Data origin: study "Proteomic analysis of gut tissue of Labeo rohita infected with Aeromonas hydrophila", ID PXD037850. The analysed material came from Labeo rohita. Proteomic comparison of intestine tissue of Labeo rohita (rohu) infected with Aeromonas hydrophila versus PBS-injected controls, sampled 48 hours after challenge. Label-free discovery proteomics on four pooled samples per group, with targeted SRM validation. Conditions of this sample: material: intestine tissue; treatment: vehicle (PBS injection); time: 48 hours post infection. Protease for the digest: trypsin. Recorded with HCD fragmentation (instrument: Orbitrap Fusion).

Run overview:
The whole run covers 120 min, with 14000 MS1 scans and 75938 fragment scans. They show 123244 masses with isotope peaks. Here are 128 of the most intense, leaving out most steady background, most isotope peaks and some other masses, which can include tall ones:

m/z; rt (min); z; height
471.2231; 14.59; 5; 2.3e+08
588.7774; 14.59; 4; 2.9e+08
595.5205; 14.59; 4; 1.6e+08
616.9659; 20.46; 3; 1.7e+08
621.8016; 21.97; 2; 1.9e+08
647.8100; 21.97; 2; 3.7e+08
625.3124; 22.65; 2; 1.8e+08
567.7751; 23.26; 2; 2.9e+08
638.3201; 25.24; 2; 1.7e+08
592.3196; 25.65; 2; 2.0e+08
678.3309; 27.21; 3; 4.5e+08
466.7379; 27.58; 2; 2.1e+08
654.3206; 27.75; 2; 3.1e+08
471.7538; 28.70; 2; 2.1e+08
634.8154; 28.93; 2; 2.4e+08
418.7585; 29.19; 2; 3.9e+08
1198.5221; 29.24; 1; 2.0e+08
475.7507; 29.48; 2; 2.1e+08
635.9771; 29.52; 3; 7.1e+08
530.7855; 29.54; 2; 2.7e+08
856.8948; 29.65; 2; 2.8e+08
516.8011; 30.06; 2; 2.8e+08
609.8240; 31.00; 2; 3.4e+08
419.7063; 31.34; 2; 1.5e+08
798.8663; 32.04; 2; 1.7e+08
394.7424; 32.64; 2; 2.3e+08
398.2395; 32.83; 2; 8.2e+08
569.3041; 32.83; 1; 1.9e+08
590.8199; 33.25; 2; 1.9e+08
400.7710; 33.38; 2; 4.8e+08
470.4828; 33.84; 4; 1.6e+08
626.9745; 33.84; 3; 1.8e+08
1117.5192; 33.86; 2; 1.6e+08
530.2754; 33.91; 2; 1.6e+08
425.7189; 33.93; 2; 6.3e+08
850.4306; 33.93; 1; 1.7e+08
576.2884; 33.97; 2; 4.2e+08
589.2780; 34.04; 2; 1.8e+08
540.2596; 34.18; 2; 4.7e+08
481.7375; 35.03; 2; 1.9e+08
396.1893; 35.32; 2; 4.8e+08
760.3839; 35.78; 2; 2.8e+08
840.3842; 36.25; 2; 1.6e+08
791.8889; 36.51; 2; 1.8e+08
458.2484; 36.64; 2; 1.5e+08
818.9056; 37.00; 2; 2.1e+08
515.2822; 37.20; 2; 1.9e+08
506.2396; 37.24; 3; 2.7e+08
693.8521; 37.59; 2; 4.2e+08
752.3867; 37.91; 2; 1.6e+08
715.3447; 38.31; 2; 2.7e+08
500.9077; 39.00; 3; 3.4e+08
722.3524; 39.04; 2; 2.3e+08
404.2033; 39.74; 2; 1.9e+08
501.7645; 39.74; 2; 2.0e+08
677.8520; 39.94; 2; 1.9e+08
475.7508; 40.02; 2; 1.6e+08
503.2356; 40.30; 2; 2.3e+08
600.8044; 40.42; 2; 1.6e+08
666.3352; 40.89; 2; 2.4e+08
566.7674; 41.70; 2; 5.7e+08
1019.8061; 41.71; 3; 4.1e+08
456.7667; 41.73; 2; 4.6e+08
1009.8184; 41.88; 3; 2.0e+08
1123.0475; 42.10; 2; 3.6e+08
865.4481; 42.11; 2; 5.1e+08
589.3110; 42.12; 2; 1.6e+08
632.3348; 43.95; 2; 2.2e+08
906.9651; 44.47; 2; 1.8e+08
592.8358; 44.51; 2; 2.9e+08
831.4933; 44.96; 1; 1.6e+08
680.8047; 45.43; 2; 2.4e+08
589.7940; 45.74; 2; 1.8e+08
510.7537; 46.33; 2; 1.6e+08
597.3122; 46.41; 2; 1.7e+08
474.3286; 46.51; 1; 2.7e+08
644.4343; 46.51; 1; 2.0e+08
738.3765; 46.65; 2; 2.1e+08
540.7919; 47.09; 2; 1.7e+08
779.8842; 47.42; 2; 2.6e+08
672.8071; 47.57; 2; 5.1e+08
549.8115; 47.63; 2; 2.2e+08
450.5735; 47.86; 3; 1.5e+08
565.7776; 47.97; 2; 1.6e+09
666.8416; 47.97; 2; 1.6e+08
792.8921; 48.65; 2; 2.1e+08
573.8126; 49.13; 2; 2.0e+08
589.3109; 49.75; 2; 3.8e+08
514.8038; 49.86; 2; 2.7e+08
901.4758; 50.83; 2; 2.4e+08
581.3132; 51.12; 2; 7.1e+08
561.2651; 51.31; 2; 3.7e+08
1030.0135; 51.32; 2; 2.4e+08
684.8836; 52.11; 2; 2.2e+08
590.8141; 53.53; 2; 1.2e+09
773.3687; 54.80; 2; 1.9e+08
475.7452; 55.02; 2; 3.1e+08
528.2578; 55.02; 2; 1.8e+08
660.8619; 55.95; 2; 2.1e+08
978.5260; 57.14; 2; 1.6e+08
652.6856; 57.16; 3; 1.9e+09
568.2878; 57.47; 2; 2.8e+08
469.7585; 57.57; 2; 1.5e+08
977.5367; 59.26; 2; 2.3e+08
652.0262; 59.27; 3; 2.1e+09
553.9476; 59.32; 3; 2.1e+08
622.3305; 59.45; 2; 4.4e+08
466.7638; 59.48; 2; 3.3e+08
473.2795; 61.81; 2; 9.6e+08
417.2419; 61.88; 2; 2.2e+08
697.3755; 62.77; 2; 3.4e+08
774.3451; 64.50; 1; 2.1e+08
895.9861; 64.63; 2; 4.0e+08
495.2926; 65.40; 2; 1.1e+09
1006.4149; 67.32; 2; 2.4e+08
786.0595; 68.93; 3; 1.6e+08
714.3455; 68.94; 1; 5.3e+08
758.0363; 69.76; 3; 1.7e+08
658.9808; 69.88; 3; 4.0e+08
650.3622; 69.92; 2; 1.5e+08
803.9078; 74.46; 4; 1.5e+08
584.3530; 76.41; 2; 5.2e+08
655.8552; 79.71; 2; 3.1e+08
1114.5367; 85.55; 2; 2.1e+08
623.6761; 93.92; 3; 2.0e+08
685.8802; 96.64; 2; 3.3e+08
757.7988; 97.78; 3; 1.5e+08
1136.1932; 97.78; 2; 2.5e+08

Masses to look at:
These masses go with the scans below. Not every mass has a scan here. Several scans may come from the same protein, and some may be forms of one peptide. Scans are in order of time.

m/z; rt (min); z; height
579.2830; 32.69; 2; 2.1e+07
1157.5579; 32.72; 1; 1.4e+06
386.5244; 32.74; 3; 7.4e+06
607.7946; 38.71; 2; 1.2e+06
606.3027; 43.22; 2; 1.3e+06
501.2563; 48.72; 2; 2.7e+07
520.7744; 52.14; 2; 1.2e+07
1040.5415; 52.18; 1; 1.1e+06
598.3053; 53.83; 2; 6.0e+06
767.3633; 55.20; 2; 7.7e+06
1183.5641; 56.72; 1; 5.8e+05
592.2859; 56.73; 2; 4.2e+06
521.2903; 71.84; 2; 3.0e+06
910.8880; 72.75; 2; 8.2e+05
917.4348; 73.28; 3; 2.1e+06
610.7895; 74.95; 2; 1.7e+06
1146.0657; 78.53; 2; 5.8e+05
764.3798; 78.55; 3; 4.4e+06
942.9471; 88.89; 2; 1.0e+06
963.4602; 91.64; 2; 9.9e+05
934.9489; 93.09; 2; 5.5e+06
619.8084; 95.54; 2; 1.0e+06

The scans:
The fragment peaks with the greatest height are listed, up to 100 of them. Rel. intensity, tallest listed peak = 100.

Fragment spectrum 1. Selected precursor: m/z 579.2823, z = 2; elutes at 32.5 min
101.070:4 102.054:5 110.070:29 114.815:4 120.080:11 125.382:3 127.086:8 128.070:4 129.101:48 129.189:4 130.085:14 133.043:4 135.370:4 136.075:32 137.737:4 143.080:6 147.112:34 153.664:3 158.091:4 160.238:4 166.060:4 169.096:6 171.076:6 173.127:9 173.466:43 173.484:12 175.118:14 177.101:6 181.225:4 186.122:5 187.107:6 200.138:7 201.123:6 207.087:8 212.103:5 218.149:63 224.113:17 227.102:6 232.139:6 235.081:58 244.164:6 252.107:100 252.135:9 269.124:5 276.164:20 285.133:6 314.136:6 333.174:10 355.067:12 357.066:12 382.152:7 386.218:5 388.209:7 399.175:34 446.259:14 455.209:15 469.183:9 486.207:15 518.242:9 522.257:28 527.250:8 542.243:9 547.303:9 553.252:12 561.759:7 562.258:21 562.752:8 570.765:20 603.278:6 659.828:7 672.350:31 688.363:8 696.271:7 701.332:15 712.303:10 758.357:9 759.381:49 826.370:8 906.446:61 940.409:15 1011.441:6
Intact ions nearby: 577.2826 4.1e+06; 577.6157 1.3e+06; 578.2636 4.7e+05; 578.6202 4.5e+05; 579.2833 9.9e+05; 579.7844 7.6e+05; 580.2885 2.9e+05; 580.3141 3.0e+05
Fragment assignments: y1 +K = 147.112 | y2 +A = 218.149 | y3 +D = 333.174 | y4 +L = 446.259 | y6 +PE = 672.350 | y7 +S = 759.381 | y8 +F = 906.446 | y9++ +H = 522.257 | b2 +NH = 252.107 | b3 +F = 399.175 | b4 +S = 486.207 | b6 +PE = 712.303 | b8 +LD = 940.409 | b9 +A = 1011.441 | y1-H2O = 129.101 | y1-NH3 = 130.085 | y2-H2O = 200.138 | y2-NH3 = 201.123 | b2-NH3 = 235.081 | b3-NH3 = 382.152 | b4-NH3 = 469.183 | a2 = 224.113 | p-NH3++ = 570.765 | int. PE = 227.102 | int. HF = 285.133 | int. PELD = 455.209 | imm. E = 102.054 | imm. H = 110.070 | imm. F = 120.080
Leading candidate: NHFSPELDAK
Probability: 0.99
Protein: Sulfotransferase 2B1 (H4Q32_017242, A0ABQ8LXE8)

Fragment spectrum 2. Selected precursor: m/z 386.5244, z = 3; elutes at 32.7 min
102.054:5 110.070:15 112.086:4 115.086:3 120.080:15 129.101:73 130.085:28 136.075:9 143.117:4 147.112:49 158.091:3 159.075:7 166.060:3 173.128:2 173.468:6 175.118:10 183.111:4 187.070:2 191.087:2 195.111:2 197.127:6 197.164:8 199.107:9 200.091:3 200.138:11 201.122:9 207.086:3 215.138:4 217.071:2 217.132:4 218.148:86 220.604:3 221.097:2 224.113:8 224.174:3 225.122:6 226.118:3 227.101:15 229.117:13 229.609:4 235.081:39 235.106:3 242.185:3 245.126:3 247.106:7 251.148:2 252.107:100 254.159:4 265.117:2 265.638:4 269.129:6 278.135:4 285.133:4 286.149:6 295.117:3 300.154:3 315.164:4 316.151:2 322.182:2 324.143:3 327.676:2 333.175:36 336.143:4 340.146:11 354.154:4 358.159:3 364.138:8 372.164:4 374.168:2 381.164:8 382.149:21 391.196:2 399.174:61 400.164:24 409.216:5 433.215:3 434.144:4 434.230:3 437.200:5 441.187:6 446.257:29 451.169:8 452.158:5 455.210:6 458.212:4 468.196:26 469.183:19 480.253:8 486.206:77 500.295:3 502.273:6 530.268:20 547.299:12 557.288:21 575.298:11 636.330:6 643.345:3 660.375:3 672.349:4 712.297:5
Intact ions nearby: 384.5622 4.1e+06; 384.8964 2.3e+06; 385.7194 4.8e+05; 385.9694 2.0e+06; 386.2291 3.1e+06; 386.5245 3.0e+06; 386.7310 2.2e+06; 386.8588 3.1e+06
Same neutral mass as scan 1, at another charge and at about the same time. Recurring here: scan 1's b3, b4, b6, y1, y2, y3, y4 and y6.
Fragment assignments: y1 +K = 147.112 | y2 +A = 218.148 | y3 +D = 333.175 | y4 +L = 446.257 | y5 +E = 575.298 | y6 +P = 672.349 | b2 +NH = 252.107 | b3 +F = 399.174 | b3++ = 200.091 | b4 +S = 486.206 | b6 +PE = 712.297 | y1-H2O = 129.101 | y1-NH3 = 130.085 | y2-H2O = 200.138 | y2-NH3 = 201.122 | y3-H2O = 315.164 | y3-NH3 = 316.151 | y5-H2O = 557.288 | y6-H2O++ = 327.676 | b2-NH3 = 235.081 | b3-H2O = 381.164 | b3-NH3 = 382.149 | b3-H2O++ = 191.087 | b4-H2O = 468.196 | b4-NH3 = 469.183 | a2 = 224.113 | a4 = 458.212 | int. DA-CO = 159.075 | int. DA = 187.070 | int. PE-CO = 199.107 | int. PE = 227.101 | int. LD = 229.117 | int. FS = 235.106 | int. HF = 285.133 | int. LDA = 300.154 | int. ELD-H2O = 340.146 | int. HFS-H2O = 354.154 | int. ELD = 358.159 | int. HFS = 372.164 | int. PELD = 455.210 | imm. E = 102.054 | imm. H = 110.070 | imm. F = 120.080
Leading candidate: NHFSPELDAK
Probability: 0.99
Protein: Sulfotransferase 2B1 (H4Q32_017242, A0ABQ8LXE8)

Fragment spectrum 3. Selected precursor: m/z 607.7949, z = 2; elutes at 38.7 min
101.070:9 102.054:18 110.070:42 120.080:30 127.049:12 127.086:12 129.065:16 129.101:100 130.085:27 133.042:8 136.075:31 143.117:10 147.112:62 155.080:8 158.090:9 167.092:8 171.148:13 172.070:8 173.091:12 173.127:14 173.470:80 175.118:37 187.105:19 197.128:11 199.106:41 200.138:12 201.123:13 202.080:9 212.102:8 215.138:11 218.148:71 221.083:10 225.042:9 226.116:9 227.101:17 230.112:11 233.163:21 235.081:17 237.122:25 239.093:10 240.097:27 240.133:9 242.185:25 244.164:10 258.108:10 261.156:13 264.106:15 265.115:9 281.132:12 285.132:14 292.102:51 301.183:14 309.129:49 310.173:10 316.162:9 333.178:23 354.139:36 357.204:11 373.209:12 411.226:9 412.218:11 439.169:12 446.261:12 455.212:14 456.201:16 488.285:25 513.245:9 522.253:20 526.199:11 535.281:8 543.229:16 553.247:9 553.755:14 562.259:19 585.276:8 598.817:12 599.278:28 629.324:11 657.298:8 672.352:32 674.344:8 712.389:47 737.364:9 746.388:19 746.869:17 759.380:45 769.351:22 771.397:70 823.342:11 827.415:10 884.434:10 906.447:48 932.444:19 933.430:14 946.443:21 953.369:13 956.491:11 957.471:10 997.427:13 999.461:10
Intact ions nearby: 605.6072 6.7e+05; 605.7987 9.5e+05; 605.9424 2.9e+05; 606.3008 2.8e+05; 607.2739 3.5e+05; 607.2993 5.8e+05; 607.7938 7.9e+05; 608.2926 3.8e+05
Compared with scan 2, the neutral mass is about 57.02 Da heavier. The peaks in common include that scan's y1, y2, y3, y4 and y6. Moved by the same mass: that scan's b2 to 309.129, b3 to 456.201, b4 to 543.229.
Fragment assignments: y1 +K = 147.112 | y2 +A = 218.148 | y3 +D = 333.178 | y4 +L = 446.261 | y6 +PE = 672.352 | y7 +S = 759.380 | y8 +F = 906.447 | y9++ +H = 522.253 | b1 +[+57.0215]-N = 172.070 | b2 +H = 309.129 | b3 +F = 456.201 | b4 +S = 543.229 | b8 = 997.427 | y1-H2O = 129.101 | y1-NH3 = 130.085 | y2-H2O = 200.138 | y2-NH3 = 201.123 | y9-H2O++ = 513.245 | b2-NH3 = 292.102 | b3-NH3 = 439.169 | b4-NH3 = 526.199 | a2 = 281.132 | p-NH3++ = 599.278 | int. PELD = 455.212 | imm. E = 102.054 | imm. H = 110.070 | imm. F = 120.080
Leading candidate: [+57.0215]-NHFSPELDAK
Probability: 0.85
Protein: Sulfotransferase 2B1 (H4Q32_017242, A0ABQ8LXE8)

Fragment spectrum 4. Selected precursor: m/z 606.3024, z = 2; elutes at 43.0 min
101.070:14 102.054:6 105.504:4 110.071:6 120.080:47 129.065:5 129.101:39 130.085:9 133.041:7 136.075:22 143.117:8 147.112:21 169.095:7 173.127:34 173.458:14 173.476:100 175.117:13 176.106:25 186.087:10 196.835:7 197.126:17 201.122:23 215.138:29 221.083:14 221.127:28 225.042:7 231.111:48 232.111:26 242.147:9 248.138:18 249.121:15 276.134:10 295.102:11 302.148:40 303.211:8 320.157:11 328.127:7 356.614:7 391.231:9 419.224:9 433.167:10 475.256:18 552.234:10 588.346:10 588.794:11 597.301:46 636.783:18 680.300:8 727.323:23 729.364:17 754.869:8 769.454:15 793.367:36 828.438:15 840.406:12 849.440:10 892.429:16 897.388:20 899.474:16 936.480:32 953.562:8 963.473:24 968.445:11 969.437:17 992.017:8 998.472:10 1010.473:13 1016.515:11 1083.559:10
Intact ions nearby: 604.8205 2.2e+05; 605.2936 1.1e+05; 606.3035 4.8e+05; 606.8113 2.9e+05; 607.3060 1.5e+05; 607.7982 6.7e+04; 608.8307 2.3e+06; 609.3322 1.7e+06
Fragment assignments: y1 +K = 147.112 | y4 +EEM[+15.9949] = 552.234 | y6 +IQ = 793.367 | y7 +V = 892.429 | y8 +A = 963.473 | b2 +FT = 249.121 | b3 +A = 320.157 | b4 +V = 419.224 | y1-H2O = 129.101 | y1-NH3 = 130.085 | y2-H2O = 276.134 | y7-CH4SO = 828.438 | y8-CH4SO = 899.474 | b2-H2O = 231.111 | b3-H2O = 302.148 | a2 = 221.127 | a4 = 391.231 | p-H2O++ = 597.301 | imm. Q = 101.070 | imm. E = 102.054 | imm. F = 120.080
Leading candidate: FTAVIQEEM[+15.9949]K
Probability: 0.99
Protein: Sulfotransferase 2B1 (H4Q32_017242, A0ABQ8LXE8)

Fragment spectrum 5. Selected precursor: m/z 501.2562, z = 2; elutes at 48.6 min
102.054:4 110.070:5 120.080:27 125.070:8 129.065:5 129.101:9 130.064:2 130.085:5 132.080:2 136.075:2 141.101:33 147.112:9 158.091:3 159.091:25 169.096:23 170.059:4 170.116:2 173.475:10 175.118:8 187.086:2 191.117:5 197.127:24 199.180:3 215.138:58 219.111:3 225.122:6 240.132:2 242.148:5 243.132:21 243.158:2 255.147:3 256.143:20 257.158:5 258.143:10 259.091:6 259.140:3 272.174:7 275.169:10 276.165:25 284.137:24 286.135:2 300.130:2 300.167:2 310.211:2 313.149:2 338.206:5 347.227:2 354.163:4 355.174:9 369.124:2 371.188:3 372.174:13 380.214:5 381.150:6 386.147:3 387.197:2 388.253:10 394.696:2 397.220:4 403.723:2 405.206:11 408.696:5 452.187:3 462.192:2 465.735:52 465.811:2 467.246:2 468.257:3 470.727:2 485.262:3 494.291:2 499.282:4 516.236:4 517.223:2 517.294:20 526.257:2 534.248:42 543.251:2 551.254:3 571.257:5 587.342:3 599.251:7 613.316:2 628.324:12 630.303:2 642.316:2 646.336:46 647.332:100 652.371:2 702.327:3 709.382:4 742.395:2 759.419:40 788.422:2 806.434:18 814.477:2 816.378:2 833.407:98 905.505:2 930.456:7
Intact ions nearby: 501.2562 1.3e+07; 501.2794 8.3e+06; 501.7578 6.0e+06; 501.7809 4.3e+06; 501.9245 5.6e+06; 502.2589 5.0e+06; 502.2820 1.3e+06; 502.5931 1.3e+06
Fragment assignments: y1 +R = 175.118 | y2 +T = 276.165 | y3 +E = 405.206 | y4 +E = 534.248 | y5 +L = 647.332 | y6 +W = 833.407 | y7 +P = 930.456 | y7++ = 465.735 | b2 +AP = 169.096 | b3 +W = 355.174 | b4 +L = 468.257 | y1-NH3 = 158.091 | y2-NH3 = 259.140 | y3-H2O = 387.197 | y4-H2O = 516.236 | y4-NH3 = 517.223 | y5-NH3 = 630.303 | y6-NH3 = 816.378 | y6-NH3++ = 408.696 | a2 = 141.101 | int. LE-CO = 215.138 | int. LE-H2O = 225.122 | int. LE = 243.132 | int. PW-CO = 256.143 | int. EE = 259.091 | int. WL-CO = 272.174 | int. PW = 284.137 | int. WL = 300.167 | int. LEE-H2O = 354.163 | int. LEE = 372.174 | int. PWL = 397.220 | imm. E = 102.054 | imm. W = 159.091
Leading candidate: APWLEETR
Probability: 0.99
Protein: Sulfotransferase 2B1 (H4Q32_017242, A0ABQ8LXE8)
Apparently also in the isolation window: FADQHVPGSAFTVK/3 at m/z 501.92, with y1 = 147.112 | b2 = 219.111 | y3 = 347.227 | b4 = 462.192 | y4 = 494.291 | b5 = 599.251 | y7 = 709.382 | y8 = 806.434 | y9 = 905.505

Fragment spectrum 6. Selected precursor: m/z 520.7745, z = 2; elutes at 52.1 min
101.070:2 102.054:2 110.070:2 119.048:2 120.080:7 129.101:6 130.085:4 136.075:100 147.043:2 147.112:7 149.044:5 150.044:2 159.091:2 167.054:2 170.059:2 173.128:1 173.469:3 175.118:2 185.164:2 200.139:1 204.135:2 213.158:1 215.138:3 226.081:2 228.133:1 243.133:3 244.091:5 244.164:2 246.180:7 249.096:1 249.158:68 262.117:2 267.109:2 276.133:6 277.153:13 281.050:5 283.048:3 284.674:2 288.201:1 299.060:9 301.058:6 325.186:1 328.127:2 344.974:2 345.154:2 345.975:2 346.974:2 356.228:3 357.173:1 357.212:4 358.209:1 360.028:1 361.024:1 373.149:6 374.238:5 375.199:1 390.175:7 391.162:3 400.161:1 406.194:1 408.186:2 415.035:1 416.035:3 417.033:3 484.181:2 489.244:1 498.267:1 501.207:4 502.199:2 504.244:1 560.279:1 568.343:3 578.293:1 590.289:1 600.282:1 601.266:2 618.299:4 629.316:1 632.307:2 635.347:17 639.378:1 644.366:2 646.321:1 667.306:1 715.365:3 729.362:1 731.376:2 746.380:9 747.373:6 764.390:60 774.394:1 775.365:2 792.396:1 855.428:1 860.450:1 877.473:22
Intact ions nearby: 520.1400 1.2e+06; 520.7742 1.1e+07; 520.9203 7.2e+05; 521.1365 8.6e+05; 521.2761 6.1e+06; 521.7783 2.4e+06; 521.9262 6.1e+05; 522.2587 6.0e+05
Fragment assignments: y1 +K = 147.112 | y2 +V = 246.180 | y3 +Q = 374.238 | y5 +NF = 635.347 | y6 +E = 764.390 | y7 +L = 877.473 | b2 +YL = 277.153 | b3 +E = 406.194 | b5 +NF = 667.306 | y1-H2O = 129.101 | y1-NH3 = 130.085 | y3-H2O = 356.228 | y3-NH3 = 357.212 | y6-H2O = 746.380 | y7-NH3 = 860.450 | a2 = 249.158 | int. QV-CO = 200.139 | int. LE-CO = 215.138 | int. EN-H2O = 226.081 | int. QV = 228.133 | int. LE = 243.133 | int. EN = 244.091 | int. NF = 262.117 | int. FQ = 276.133 | int. LEN = 357.173 | int. FQV = 375.199 | int. NFQ = 390.175 | int. NFQV = 489.244 | int. LENF = 504.244 | imm. Q = 101.070 | imm. E = 102.054 | imm. F = 120.080 | imm. Y = 136.075
Leading candidate: YLENFQVK
Probability: 0.99
Protein: Sulfotransferase 2B1 (H4Q32_017242, A0ABQ8LXE8)

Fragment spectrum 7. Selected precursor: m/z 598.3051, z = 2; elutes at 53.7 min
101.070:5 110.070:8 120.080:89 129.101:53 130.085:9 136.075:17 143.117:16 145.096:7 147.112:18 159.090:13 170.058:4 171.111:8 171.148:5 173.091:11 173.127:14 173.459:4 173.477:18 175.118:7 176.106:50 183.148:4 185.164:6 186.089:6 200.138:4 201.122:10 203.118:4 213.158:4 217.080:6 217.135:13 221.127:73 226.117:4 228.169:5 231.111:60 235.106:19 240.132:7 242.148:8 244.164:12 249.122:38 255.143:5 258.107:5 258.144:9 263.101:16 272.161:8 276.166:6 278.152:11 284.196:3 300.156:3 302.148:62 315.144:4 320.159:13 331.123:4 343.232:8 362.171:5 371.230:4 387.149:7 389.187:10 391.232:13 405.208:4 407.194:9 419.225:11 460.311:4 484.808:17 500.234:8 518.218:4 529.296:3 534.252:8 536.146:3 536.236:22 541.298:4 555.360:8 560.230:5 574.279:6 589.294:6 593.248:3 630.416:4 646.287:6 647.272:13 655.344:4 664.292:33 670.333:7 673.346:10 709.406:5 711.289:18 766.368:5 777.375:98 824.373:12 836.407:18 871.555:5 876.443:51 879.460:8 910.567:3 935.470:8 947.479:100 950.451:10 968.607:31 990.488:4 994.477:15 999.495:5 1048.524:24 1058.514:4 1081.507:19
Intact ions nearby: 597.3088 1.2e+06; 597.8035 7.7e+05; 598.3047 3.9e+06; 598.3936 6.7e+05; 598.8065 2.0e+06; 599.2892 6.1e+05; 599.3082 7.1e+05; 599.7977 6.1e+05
Relative to scan 4, the neutral mass is about 15.99 Da lighter. Recurring here: scan 4's b2, b3, b4 and y1. Moved by the same mass: that scan's y4 to 536.236, y6 to 777.375, y7 to 876.443, y8 to 947.479.
Fragment assignments: y1 +K = 147.112 | y2 +M = 278.152 | y3 +E = 407.194 | y4 +E = 536.236 | y5 +Q = 664.292 | y6 +I = 777.375 | y7 +V = 876.443 | y8 +A = 947.479 | y9 +T = 1048.524 | b2 +FT = 249.122 | b3 +A = 320.159 | b4 +V = 419.225 | y1-H2O = 129.101 | y1-NH3 = 130.085 | y5-H2O = 646.287 | y5-NH3 = 647.272 | b2-H2O = 231.111 | b3-H2O = 302.148 | a2 = 221.127 | a4 = 391.232 | p-H2O++ = 589.294 | int. AV-CO = 143.117 | int. TA-CO = 145.096 | int. AV = 171.111 | int. TA = 173.091 | int. VI-CO = 185.164 | int. VI = 213.158 | int. IQ = 242.148 | int. QE = 258.107 | int. TAV = 272.161 | int. AVI = 284.196 | int. QEE = 387.149 | int. IQEE = 500.234 | imm. Q = 101.070 | imm. F = 120.080
Leading candidate: FTAVIQEEMK
Probability: 0.99
Protein: Sulfotransferase 2B1 (H4Q32_017242, A0ABQ8LXE8)
Apparently also in the isolation window: DFVYVSQDPK/2 at m/z 599.29, with y2 = 244.164 | b2 = 263.101 | b3 = 362.171 | y5 = 574.279 | y6 = 673.346 | y7 = 836.407 | y8 = 935.470

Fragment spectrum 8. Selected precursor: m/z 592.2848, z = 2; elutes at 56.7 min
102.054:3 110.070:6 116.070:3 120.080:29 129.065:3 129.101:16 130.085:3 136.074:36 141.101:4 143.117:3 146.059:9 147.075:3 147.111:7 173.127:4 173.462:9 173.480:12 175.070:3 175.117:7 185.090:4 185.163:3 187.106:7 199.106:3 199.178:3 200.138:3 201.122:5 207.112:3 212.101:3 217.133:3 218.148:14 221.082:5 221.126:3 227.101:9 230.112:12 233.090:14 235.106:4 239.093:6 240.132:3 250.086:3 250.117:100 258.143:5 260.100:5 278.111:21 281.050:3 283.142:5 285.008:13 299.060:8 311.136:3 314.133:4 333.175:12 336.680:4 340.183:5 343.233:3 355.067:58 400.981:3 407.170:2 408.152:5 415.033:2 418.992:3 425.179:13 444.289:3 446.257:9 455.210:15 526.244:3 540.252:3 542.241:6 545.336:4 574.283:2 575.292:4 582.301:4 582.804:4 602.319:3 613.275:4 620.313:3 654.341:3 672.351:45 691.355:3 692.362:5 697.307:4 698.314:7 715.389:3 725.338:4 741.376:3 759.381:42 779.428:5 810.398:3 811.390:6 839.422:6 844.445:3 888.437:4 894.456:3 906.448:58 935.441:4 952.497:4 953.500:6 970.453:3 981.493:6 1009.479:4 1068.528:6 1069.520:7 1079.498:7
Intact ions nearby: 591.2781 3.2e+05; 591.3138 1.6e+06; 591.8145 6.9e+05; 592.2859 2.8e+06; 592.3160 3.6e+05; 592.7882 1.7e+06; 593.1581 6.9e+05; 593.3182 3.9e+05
Fragment assignments: y1 +K = 147.111 | y2 +A = 218.148 | y3 +D = 333.175 | y4 +L = 446.257 | y6 +PE = 672.351 | y6++ = 336.680 | y7 +S = 759.381 | y8 +F = 906.448 | y9 +Y = 1069.520 | b2 +NY = 278.111 | b3 +F = 425.179 | y1-H2O = 129.101 | y1-NH3 = 130.085 | y2-H2O = 200.138 | y2-NH3 = 201.122 | y6-H2O = 654.341 | y7-H2O = 741.376 | y8-H2O = 888.437 | b2-H2O = 260.100 | b3-H2O = 407.170 | b3-NH3 = 408.152 | a2 = 250.117 | int. SP = 185.090 | int. PE-CO = 199.106 | int. FS-CO = 207.112 | int. PE = 227.101 | int. FS = 235.106 | int. YF-CO = 283.142 | int. YF = 311.136 | int. SPE = 314.133 | int. PEL = 340.183 | int. PELD = 455.210 | int. PELDA = 526.244 | imm. E = 102.054 | imm. F = 120.080 | imm. Y = 136.074
Leading candidate: NYFSPELDAK
Probability: 0.99
Protein: Sulfotransferase 2B1 (H4Q32_017242, A0ABQ8LXE8)

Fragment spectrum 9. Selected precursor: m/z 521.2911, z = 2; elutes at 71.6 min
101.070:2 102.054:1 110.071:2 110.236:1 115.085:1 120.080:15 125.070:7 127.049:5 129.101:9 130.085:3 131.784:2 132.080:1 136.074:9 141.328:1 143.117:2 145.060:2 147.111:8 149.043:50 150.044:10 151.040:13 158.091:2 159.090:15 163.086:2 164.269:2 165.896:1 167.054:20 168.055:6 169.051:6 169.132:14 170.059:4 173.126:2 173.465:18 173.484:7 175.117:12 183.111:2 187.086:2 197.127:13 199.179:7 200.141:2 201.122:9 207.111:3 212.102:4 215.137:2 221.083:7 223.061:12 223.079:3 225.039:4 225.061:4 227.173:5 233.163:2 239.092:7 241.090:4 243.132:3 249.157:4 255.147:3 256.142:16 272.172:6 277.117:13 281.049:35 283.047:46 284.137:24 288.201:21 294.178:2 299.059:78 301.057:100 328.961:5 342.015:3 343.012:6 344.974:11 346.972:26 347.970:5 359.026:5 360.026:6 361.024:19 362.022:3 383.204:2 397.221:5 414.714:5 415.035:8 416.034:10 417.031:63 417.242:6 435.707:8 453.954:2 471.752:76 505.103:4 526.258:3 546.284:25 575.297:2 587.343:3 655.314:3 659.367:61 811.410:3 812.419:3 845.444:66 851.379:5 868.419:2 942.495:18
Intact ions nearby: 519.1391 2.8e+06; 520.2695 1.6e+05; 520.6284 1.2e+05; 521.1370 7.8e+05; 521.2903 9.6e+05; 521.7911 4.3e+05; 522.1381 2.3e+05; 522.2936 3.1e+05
Fragment assignments: y1 +R = 175.117 | y2 +I = 288.201 | y3 +E = 417.242 | y4 +E = 546.284 | y5 +L = 659.367 | y6 +W = 845.444 | y7 +P = 942.495 | y7++ = 471.752 | b2 +VP = 197.127 | b3 +W = 383.204 | y1-NH3 = 158.091 | y6-NH3++ = 414.714 | a2 = 169.132 | int. PWL = 397.221 | int. PWLE = 526.258 | imm. E = 102.054 | imm. W = 159.090
Leading candidate: VPWLEEIR
Probability: 0.99
Protein: Sulfotransferase 2B1 (H4Q32_017242, A0ABQ8LXE8)

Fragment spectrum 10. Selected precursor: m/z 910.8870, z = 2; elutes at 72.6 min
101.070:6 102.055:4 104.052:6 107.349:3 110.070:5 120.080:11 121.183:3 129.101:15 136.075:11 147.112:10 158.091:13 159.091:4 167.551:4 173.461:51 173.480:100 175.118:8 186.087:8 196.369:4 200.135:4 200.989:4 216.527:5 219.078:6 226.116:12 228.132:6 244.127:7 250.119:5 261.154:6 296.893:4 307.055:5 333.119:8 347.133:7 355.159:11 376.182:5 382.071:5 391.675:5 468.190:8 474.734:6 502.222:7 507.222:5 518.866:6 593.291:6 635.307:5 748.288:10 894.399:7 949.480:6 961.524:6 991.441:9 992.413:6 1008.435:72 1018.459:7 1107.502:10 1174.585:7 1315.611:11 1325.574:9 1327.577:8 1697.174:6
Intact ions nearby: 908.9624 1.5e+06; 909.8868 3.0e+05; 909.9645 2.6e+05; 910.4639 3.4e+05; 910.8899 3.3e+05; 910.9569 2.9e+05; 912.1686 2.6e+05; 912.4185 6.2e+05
Fragment assignments: y1 +K = 147.112 | y2 +N = 261.154 | y3 +D = 376.182 | y4 +M = 507.222 | y8 = 1008.435 | y9 +V = 1107.502 | y11 +SM = 1325.574 | b2 +MS = 219.078 | b3 +N = 333.119 | y1-H2O = 129.101 | y2-NH3 = 244.127 | int. PQE = 355.159 | int. PQEF = 502.222 | int. PQEFMD = 748.288 | imm. Q = 101.070 | imm. E = 102.055 | imm. M = 104.052 | imm. F = 120.080 | imm. Y = 136.075
Leading candidate: MSNYSMVPQEFMDNK
Probability: 0.99
Protein: Sulfotransferase 2B1 (H4Q32_017242, A0ABQ8LXE8)

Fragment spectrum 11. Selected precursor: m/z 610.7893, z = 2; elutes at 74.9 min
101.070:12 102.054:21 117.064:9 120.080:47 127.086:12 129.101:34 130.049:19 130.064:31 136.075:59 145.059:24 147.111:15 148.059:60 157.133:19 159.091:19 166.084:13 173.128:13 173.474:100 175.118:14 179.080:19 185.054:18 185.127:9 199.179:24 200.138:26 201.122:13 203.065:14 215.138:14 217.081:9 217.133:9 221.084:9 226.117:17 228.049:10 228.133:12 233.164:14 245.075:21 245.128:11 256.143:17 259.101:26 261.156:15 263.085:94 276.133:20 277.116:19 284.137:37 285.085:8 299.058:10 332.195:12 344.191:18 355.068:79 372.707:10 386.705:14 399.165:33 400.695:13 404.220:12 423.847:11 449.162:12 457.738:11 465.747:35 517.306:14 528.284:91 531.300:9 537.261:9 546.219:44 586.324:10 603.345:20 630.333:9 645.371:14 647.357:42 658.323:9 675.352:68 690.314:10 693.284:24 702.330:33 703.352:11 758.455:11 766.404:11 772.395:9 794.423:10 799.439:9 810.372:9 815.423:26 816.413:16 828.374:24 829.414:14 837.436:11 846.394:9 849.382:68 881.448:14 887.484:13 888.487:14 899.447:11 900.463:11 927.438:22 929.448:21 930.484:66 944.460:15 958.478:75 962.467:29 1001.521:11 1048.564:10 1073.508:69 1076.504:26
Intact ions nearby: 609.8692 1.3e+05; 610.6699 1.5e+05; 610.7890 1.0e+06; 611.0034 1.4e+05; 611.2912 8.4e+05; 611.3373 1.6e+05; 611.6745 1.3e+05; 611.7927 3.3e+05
Fragment assignments: y1 +E = 148.059 | y2 +D = 263.085 | y3 +W = 449.162 | y4 +P = 546.219 | y5 +F = 693.284 | y6 +R = 849.382 | y7 +I = 962.467 | y8 +N = 1076.504 | b2 +GS = 145.059 | b3 +N = 259.101 | b5 +IR = 528.284 | b6 +F = 675.352 | b7 +P = 772.395 | b7++ = 386.705 | b8 +W = 958.478 | b9 +D = 1073.508 | b9++ = 537.261 | y1-H2O = 130.049 | y2-H2O = 245.075 | y7-H2O = 944.460 | b6-NH3 = 658.323 | a2 = 117.064 | a6 = 647.357 | a8 = 930.484 | int. PWD = 399.165 | int. NIRF = 531.300 | imm. E = 102.054 | imm. F = 120.080 | imm. W = 159.091
Leading candidate: GSNIRFPWDE
Probability: 0.99
Protein: a variant or close relative of Sulfotransferase 2B1 (H4Q32_017242, A0ABQ8LXE8)

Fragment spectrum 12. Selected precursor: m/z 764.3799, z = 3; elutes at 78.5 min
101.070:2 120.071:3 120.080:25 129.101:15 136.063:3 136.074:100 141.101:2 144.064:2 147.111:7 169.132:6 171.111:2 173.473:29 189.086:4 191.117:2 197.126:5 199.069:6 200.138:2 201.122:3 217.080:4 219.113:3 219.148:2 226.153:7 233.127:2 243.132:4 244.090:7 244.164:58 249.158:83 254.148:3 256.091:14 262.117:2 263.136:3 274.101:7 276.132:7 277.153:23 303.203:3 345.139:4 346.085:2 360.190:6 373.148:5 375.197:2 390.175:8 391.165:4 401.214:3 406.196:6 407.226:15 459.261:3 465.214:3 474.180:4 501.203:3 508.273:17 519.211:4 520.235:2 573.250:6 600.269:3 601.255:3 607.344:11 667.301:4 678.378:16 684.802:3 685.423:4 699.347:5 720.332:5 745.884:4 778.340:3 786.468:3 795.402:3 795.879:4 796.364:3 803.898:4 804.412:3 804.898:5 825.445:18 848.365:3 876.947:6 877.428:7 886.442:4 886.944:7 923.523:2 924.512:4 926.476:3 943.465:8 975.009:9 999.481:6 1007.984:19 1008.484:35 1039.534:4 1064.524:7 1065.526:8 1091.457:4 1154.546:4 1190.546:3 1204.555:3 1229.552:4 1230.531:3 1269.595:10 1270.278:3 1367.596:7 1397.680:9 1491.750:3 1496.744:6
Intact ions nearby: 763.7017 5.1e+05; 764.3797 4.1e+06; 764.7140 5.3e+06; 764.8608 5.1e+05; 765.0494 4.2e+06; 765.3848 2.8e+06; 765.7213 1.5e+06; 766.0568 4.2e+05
Compared with scan 6, the neutral mass is about 1250.58 Da heavier. The peaks in common include that scan's b2, b3, b5 and y1. Shifted by that mass: scan 6's y2 to 1496.744 (y13 here).
Fragment assignments: y1 +K = 147.111 | y2 +P = 244.164 | y3 +Y = 407.226 | y4 +T = 508.273 | y5 +V = 607.344 | y6 +A = 678.378 | y7 +F = 825.445 | y8 +V = 924.512 | y9 +D = 1039.534 | y11 +DD = 1269.595 | y12 +K = 1397.680 | y12++ = 699.347 | y13 +V = 1496.744 | y15++ +FQ = 886.442 | y16++ +N = 943.465 | y17++ +E = 1007.984 | y18++ +L = 1064.524 | b2 +YL = 277.153 | b3 +E = 406.196 | b4 +N = 520.235 | b5 +F = 667.301 | b11 = 1367.596 | y1-H2O = 129.101 | y2-H2O = 226.153 | y14-H2O++ = 803.898 | y15-H2O++ = 877.428 | y17-NH3++ = 999.481 | b6-NH3 = 778.340 | a2 = 249.158 | int. AV = 171.111 | int. FA-CO = 191.117 | int. VT = 201.122 | int. FA = 219.113 | int. LE = 243.132 | int. EN = 244.090 | int. NF = 262.117 | int. FQ = 276.132 | int. DDD = 346.085 | int. FQV = 375.197 | int. NFQ = 390.175 | int. KDDD = 474.180 | imm. Q = 101.070 | imm. F = 120.080 | imm. Y = 136.074 | y15++ isotope = 886.944 | y17++ isotope = 1008.484
Leading candidate: YLENFQVKDDDVFAVTYPK
Probability: 0.99
Protein: Sulfotransferase 2B1 (H4Q32_017242, A0ABQ8LXE8)

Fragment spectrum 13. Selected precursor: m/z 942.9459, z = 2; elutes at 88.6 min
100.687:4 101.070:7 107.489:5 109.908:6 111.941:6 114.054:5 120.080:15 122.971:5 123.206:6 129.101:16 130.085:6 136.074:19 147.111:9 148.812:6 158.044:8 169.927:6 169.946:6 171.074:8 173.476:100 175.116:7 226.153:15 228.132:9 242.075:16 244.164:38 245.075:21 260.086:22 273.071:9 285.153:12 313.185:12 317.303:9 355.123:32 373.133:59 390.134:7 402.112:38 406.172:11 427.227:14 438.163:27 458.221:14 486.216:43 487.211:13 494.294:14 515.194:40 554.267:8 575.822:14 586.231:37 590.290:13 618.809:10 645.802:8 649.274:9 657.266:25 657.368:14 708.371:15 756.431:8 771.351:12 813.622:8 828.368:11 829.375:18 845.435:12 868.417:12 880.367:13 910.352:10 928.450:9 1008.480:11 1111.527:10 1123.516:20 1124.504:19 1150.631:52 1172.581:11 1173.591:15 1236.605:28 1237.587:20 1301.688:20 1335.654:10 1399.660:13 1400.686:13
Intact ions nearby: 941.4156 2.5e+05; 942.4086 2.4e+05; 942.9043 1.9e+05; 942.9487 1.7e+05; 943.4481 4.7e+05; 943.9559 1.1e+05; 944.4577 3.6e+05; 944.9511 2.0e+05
Fragment assignments: y1 +K = 147.111 | y2 +P = 244.164 | y6 = 708.371 | y7 +H = 845.435 | y8 +Y = 1008.480 | y9 +D = 1123.516 | y10 +L = 1236.605 | y10++ = 618.809 | y11 +Y = 1399.660 | b1 +[+42.0106]-A = 114.054 | b2 +G = 171.074 | b4 +SD = 373.133 | b5 +L = 486.216 | b6 +Y = 649.274 | y1-H2O = 129.101 | y1-NH3 = 130.085 | y2-H2O = 226.153 | b4-H2O = 355.123 | a5 = 458.221 | int. GSD-H2O = 242.075 | int. GSD = 260.086 | imm. F = 120.080 | imm. Y = 136.074
Leading candidate: [+42.0106]-AGSDLYLDYHGFM[+15.9949]LPK
Probability: 0.99
Protein: a variant or close relative of Sulfotransferase 2B1 (H4Q32_017242, A0ABQ8LXE8)

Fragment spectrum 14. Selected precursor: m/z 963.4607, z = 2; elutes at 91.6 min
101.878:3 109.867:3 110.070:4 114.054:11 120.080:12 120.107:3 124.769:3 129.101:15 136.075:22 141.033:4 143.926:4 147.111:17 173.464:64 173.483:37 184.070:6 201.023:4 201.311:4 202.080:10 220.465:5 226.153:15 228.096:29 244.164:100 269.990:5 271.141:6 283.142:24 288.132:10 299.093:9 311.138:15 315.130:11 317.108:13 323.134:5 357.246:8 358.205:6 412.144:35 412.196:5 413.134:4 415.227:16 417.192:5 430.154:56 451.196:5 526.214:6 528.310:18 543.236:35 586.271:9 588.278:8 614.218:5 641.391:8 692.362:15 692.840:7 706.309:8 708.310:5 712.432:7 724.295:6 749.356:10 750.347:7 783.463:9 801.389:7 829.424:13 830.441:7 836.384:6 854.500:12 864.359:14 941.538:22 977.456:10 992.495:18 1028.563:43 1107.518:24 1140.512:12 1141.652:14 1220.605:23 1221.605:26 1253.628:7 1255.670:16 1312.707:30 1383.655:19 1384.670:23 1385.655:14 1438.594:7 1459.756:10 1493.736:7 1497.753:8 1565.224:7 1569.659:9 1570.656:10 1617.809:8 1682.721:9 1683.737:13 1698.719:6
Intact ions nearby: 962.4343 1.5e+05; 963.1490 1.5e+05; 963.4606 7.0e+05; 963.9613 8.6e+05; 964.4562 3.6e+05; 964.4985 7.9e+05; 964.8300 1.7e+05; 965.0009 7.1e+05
Fragment assignments: y1 +K = 147.111 | y2 +P = 244.164 | y3 +L = 357.246 | y7 = 829.424 | y8 +Y = 992.495 | y9 +D = 1107.518 | y10 +L = 1220.605 | y11 +Y = 1383.655 | b1 +[+42.0106]-A = 114.054 | b2 +N = 228.096 | b3 +S = 315.130 | b4 +D = 430.154 | b5 +L = 543.236 | b13 = 1569.659 | b14 +L = 1682.721 | y1-H2O = 129.101 | y2-H2O = 226.153 | b4-H2O = 412.144 | b5-NH3 = 526.214 | int. NSD = 317.108 | imm. H = 110.070 | imm. F = 120.080 | imm. Y = 136.075 | y10 isotope = 1221.605 | y11 isotope = 1384.670 | b13 isotope = 1570.656 | b14 isotope = 1683.737
Leading candidate: [+42.0106]-ANSDLYLDYHGFMLPK
Probability: 0.99
Protein: a variant or close relative of Sulfotransferase 2B1 (H4Q32_017242, A0ABQ8LXE8)

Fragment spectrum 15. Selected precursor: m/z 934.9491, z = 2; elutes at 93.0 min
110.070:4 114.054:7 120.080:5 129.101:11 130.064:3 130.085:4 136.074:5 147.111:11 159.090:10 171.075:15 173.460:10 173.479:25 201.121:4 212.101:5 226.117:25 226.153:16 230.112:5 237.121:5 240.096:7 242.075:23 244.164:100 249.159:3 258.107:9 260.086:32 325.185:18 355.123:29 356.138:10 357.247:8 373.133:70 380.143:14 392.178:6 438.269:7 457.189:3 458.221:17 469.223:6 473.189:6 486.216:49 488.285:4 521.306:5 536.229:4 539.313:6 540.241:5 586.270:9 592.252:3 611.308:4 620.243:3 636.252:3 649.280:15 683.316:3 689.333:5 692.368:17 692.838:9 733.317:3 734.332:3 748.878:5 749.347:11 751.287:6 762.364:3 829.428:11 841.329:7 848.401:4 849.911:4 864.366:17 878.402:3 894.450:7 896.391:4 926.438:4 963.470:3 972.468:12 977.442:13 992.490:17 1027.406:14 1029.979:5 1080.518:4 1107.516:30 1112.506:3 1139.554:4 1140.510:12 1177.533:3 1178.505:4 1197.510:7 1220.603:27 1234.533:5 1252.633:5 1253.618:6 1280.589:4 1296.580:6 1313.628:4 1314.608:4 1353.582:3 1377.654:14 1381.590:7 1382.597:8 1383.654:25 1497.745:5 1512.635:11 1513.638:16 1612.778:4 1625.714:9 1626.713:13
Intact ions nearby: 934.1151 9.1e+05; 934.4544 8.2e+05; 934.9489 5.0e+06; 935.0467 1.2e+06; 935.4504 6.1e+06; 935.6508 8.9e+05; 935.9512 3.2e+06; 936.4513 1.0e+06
Relative to scan 13, the neutral mass is about 15.99 Da lighter. Recurring here: that scan's b1, b2, b4, b5, b6, y1 and y2. Shifted by that mass: that scan's y6 to 692.368, y7 to 829.428, y8 to 992.490, y9 to 1107.516, y10 to 1220.603.
Fragment assignments: y1 +K = 147.111 | y2 +P = 244.164 | y3 +L = 357.247 | y4 +M = 488.285 | y6 +GF = 692.368 | y7 +H = 829.428 | y8 +Y = 992.490 | y9 +D = 1107.516 | y10 +L = 1220.603 | y11 +Y = 1383.654 | y12++ +L = 748.878 | y14++ +SD = 849.911 | b1 +[+42.0106]-A = 114.054 | b2 +G = 171.075 | b3 +S = 258.107 | b4 +D = 373.133 | b5 +L = 486.216 | b6 +Y = 649.280 | b7 +L = 762.364 | b11 = 1234.533 | b12 +F = 1381.590 | b13 +M = 1512.635 | b14 +L = 1625.714 | y1-H2O = 129.101 | y1-NH3 = 130.085 | y2-H2O = 226.153 | b3-H2O = 240.096 | b4-H2O = 355.123 | a3 = 230.112 | a5 = 458.221 | p-NH3++ = 926.438 | int. GSD-H2O = 242.075 | int. GSD = 260.086 | int. DLY = 392.178 | int. HGFM = 473.189 | imm. H = 110.070 | imm. F = 120.080 | imm. Y = 136.074 | b12 isotope = 1382.597 | b13 isotope = 1513.638 | b14 isotope = 1626.713
Leading candidate: [+42.0106]-AGSDLYLDYHGFMLPK
Probability: 0.99
Protein: a variant or close relative of Sulfotransferase 2B1 (H4Q32_017242, A0ABQ8LXE8)

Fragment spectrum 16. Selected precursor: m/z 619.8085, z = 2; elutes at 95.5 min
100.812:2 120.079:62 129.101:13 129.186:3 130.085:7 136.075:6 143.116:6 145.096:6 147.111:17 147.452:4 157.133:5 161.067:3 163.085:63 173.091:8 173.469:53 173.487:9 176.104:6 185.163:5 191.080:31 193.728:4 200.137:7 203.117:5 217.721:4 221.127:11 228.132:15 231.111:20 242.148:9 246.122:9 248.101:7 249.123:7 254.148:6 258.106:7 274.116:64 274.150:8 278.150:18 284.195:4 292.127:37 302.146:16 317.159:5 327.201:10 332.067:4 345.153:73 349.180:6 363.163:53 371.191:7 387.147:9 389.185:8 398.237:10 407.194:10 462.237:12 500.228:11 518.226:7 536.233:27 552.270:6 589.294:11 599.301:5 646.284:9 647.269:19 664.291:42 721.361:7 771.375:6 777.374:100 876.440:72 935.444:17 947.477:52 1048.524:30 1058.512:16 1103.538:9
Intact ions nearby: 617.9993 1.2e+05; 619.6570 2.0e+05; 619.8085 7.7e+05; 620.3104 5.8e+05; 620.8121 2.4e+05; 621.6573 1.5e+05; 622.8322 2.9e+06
Against scan 7, the neutral mass is about 43.01 Da heavier. Shared peaks include that scan's y2, y3, y4, y5, y6, y7, y8 and y9. Shifted by that mass: that scan's b2 to 292.127, b3 to 363.163.
Fragment assignments: y1 +K = 147.111 | y2 +M = 278.150 | y3 +E = 407.194 | y4 +E = 536.233 | y5 +Q = 664.291 | y6 +I = 777.374 | y7 +V = 876.440 | y8 +A = 947.477 | y9 +T = 1048.524 | b1 +[+43.0058]-F = 191.080 | b2 +T = 292.127 | b3 +A = 363.163 | y1-H2O = 129.101 | y1-NH3 = 130.085 | y3-H2O = 389.185 | y4-H2O = 518.226 | y5-H2O = 646.284 | y5-NH3 = 647.269 | b2-H2O = 274.116 | b3-H2O = 345.153 | a1 = 163.085 | int. TA-CO = 145.096 | int. TA = 173.091 | int. IQ = 242.148 | int. QE = 258.106 | int. AVI = 284.195 | int. IQE = 371.191 | int. QEE = 387.147 | int. IQEE = 500.228 | imm. F = 120.079
Leading candidate: [+43.0058]-FTAVIQEEMK
Probability: 0.90
Protein: Sulfotransferase 2B1 (H4Q32_017242, A0ABQ8LXE8)

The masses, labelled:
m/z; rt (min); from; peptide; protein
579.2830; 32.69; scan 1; NHFSPELDAK; Sulfotransferase 2B1 (A0ABQ8LXE8)
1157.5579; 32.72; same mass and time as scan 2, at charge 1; NHFSPELDAK; Sulfotransferase 2B1 (A0ABQ8LXE8)
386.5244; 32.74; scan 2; NHFSPELDAK; Sulfotransferase 2B1 (A0ABQ8LXE8)
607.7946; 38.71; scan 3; [+57.0215]-NHFSPELDAK; Sulfotransferase 2B1 (A0ABQ8LXE8)
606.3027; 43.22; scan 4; FTAVIQEEM[+15.9949]K; Sulfotransferase 2B1 (A0ABQ8LXE8)
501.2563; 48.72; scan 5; APWLEETR; Sulfotransferase 2B1 (A0ABQ8LXE8)
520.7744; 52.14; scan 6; YLENFQVK; Sulfotransferase 2B1 (A0ABQ8LXE8)
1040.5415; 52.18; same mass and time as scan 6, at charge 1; YLENFQVK; Sulfotransferase 2B1 (A0ABQ8LXE8)
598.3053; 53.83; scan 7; FTAVIQEEMK; Sulfotransferase 2B1 (A0ABQ8LXE8)
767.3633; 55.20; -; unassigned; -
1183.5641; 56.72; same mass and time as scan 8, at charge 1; NYFSPELDAK; Sulfotransferase 2B1 (A0ABQ8LXE8)
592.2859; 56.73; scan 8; NYFSPELDAK; Sulfotransferase 2B1 (A0ABQ8LXE8)
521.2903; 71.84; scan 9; VPWLEEIR; Sulfotransferase 2B1 (A0ABQ8LXE8)
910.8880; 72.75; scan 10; MSNYSMVPQEFMDNK; Sulfotransferase 2B1 (A0ABQ8LXE8)
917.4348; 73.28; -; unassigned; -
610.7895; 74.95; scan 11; GSNIRFPWDE; a variant or close relative of Sulfotransferase 2B1 (A0ABQ8LXE8)
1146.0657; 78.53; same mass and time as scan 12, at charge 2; YLENFQVKDDDVFAVTYPK; Sulfotransferase 2B1 (A0ABQ8LXE8)
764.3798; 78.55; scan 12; YLENFQVKDDDVFAVTYPK; Sulfotransferase 2B1 (A0ABQ8LXE8)
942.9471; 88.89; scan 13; [+42.0106]-AGSDLYLDYHGFM[+15.9949]LPK; a variant or close relative of Sulfotransferase 2B1 (A0ABQ8LXE8)
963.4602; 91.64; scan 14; [+42.0106]-ANSDLYLDYHGFMLPK; a variant or close relative of Sulfotransferase 2B1 (A0ABQ8LXE8)
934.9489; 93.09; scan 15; [+42.0106]-AGSDLYLDYHGFMLPK; a variant or close relative of Sulfotransferase 2B1 (A0ABQ8LXE8)
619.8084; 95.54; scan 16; [+43.0058]-FTAVIQEEMK; Sulfotransferase 2B1 (A0ABQ8LXE8)

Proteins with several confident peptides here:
- Scans 1, 2, 3, 4, 5, 6, 7, 8, 9, 10, 11, 12, 13, 14, 15 and 16: 11 peptides of Sulfotransferase 2B1 (H4Q32_017242, A0ABQ8LXE8) or of its close relatives.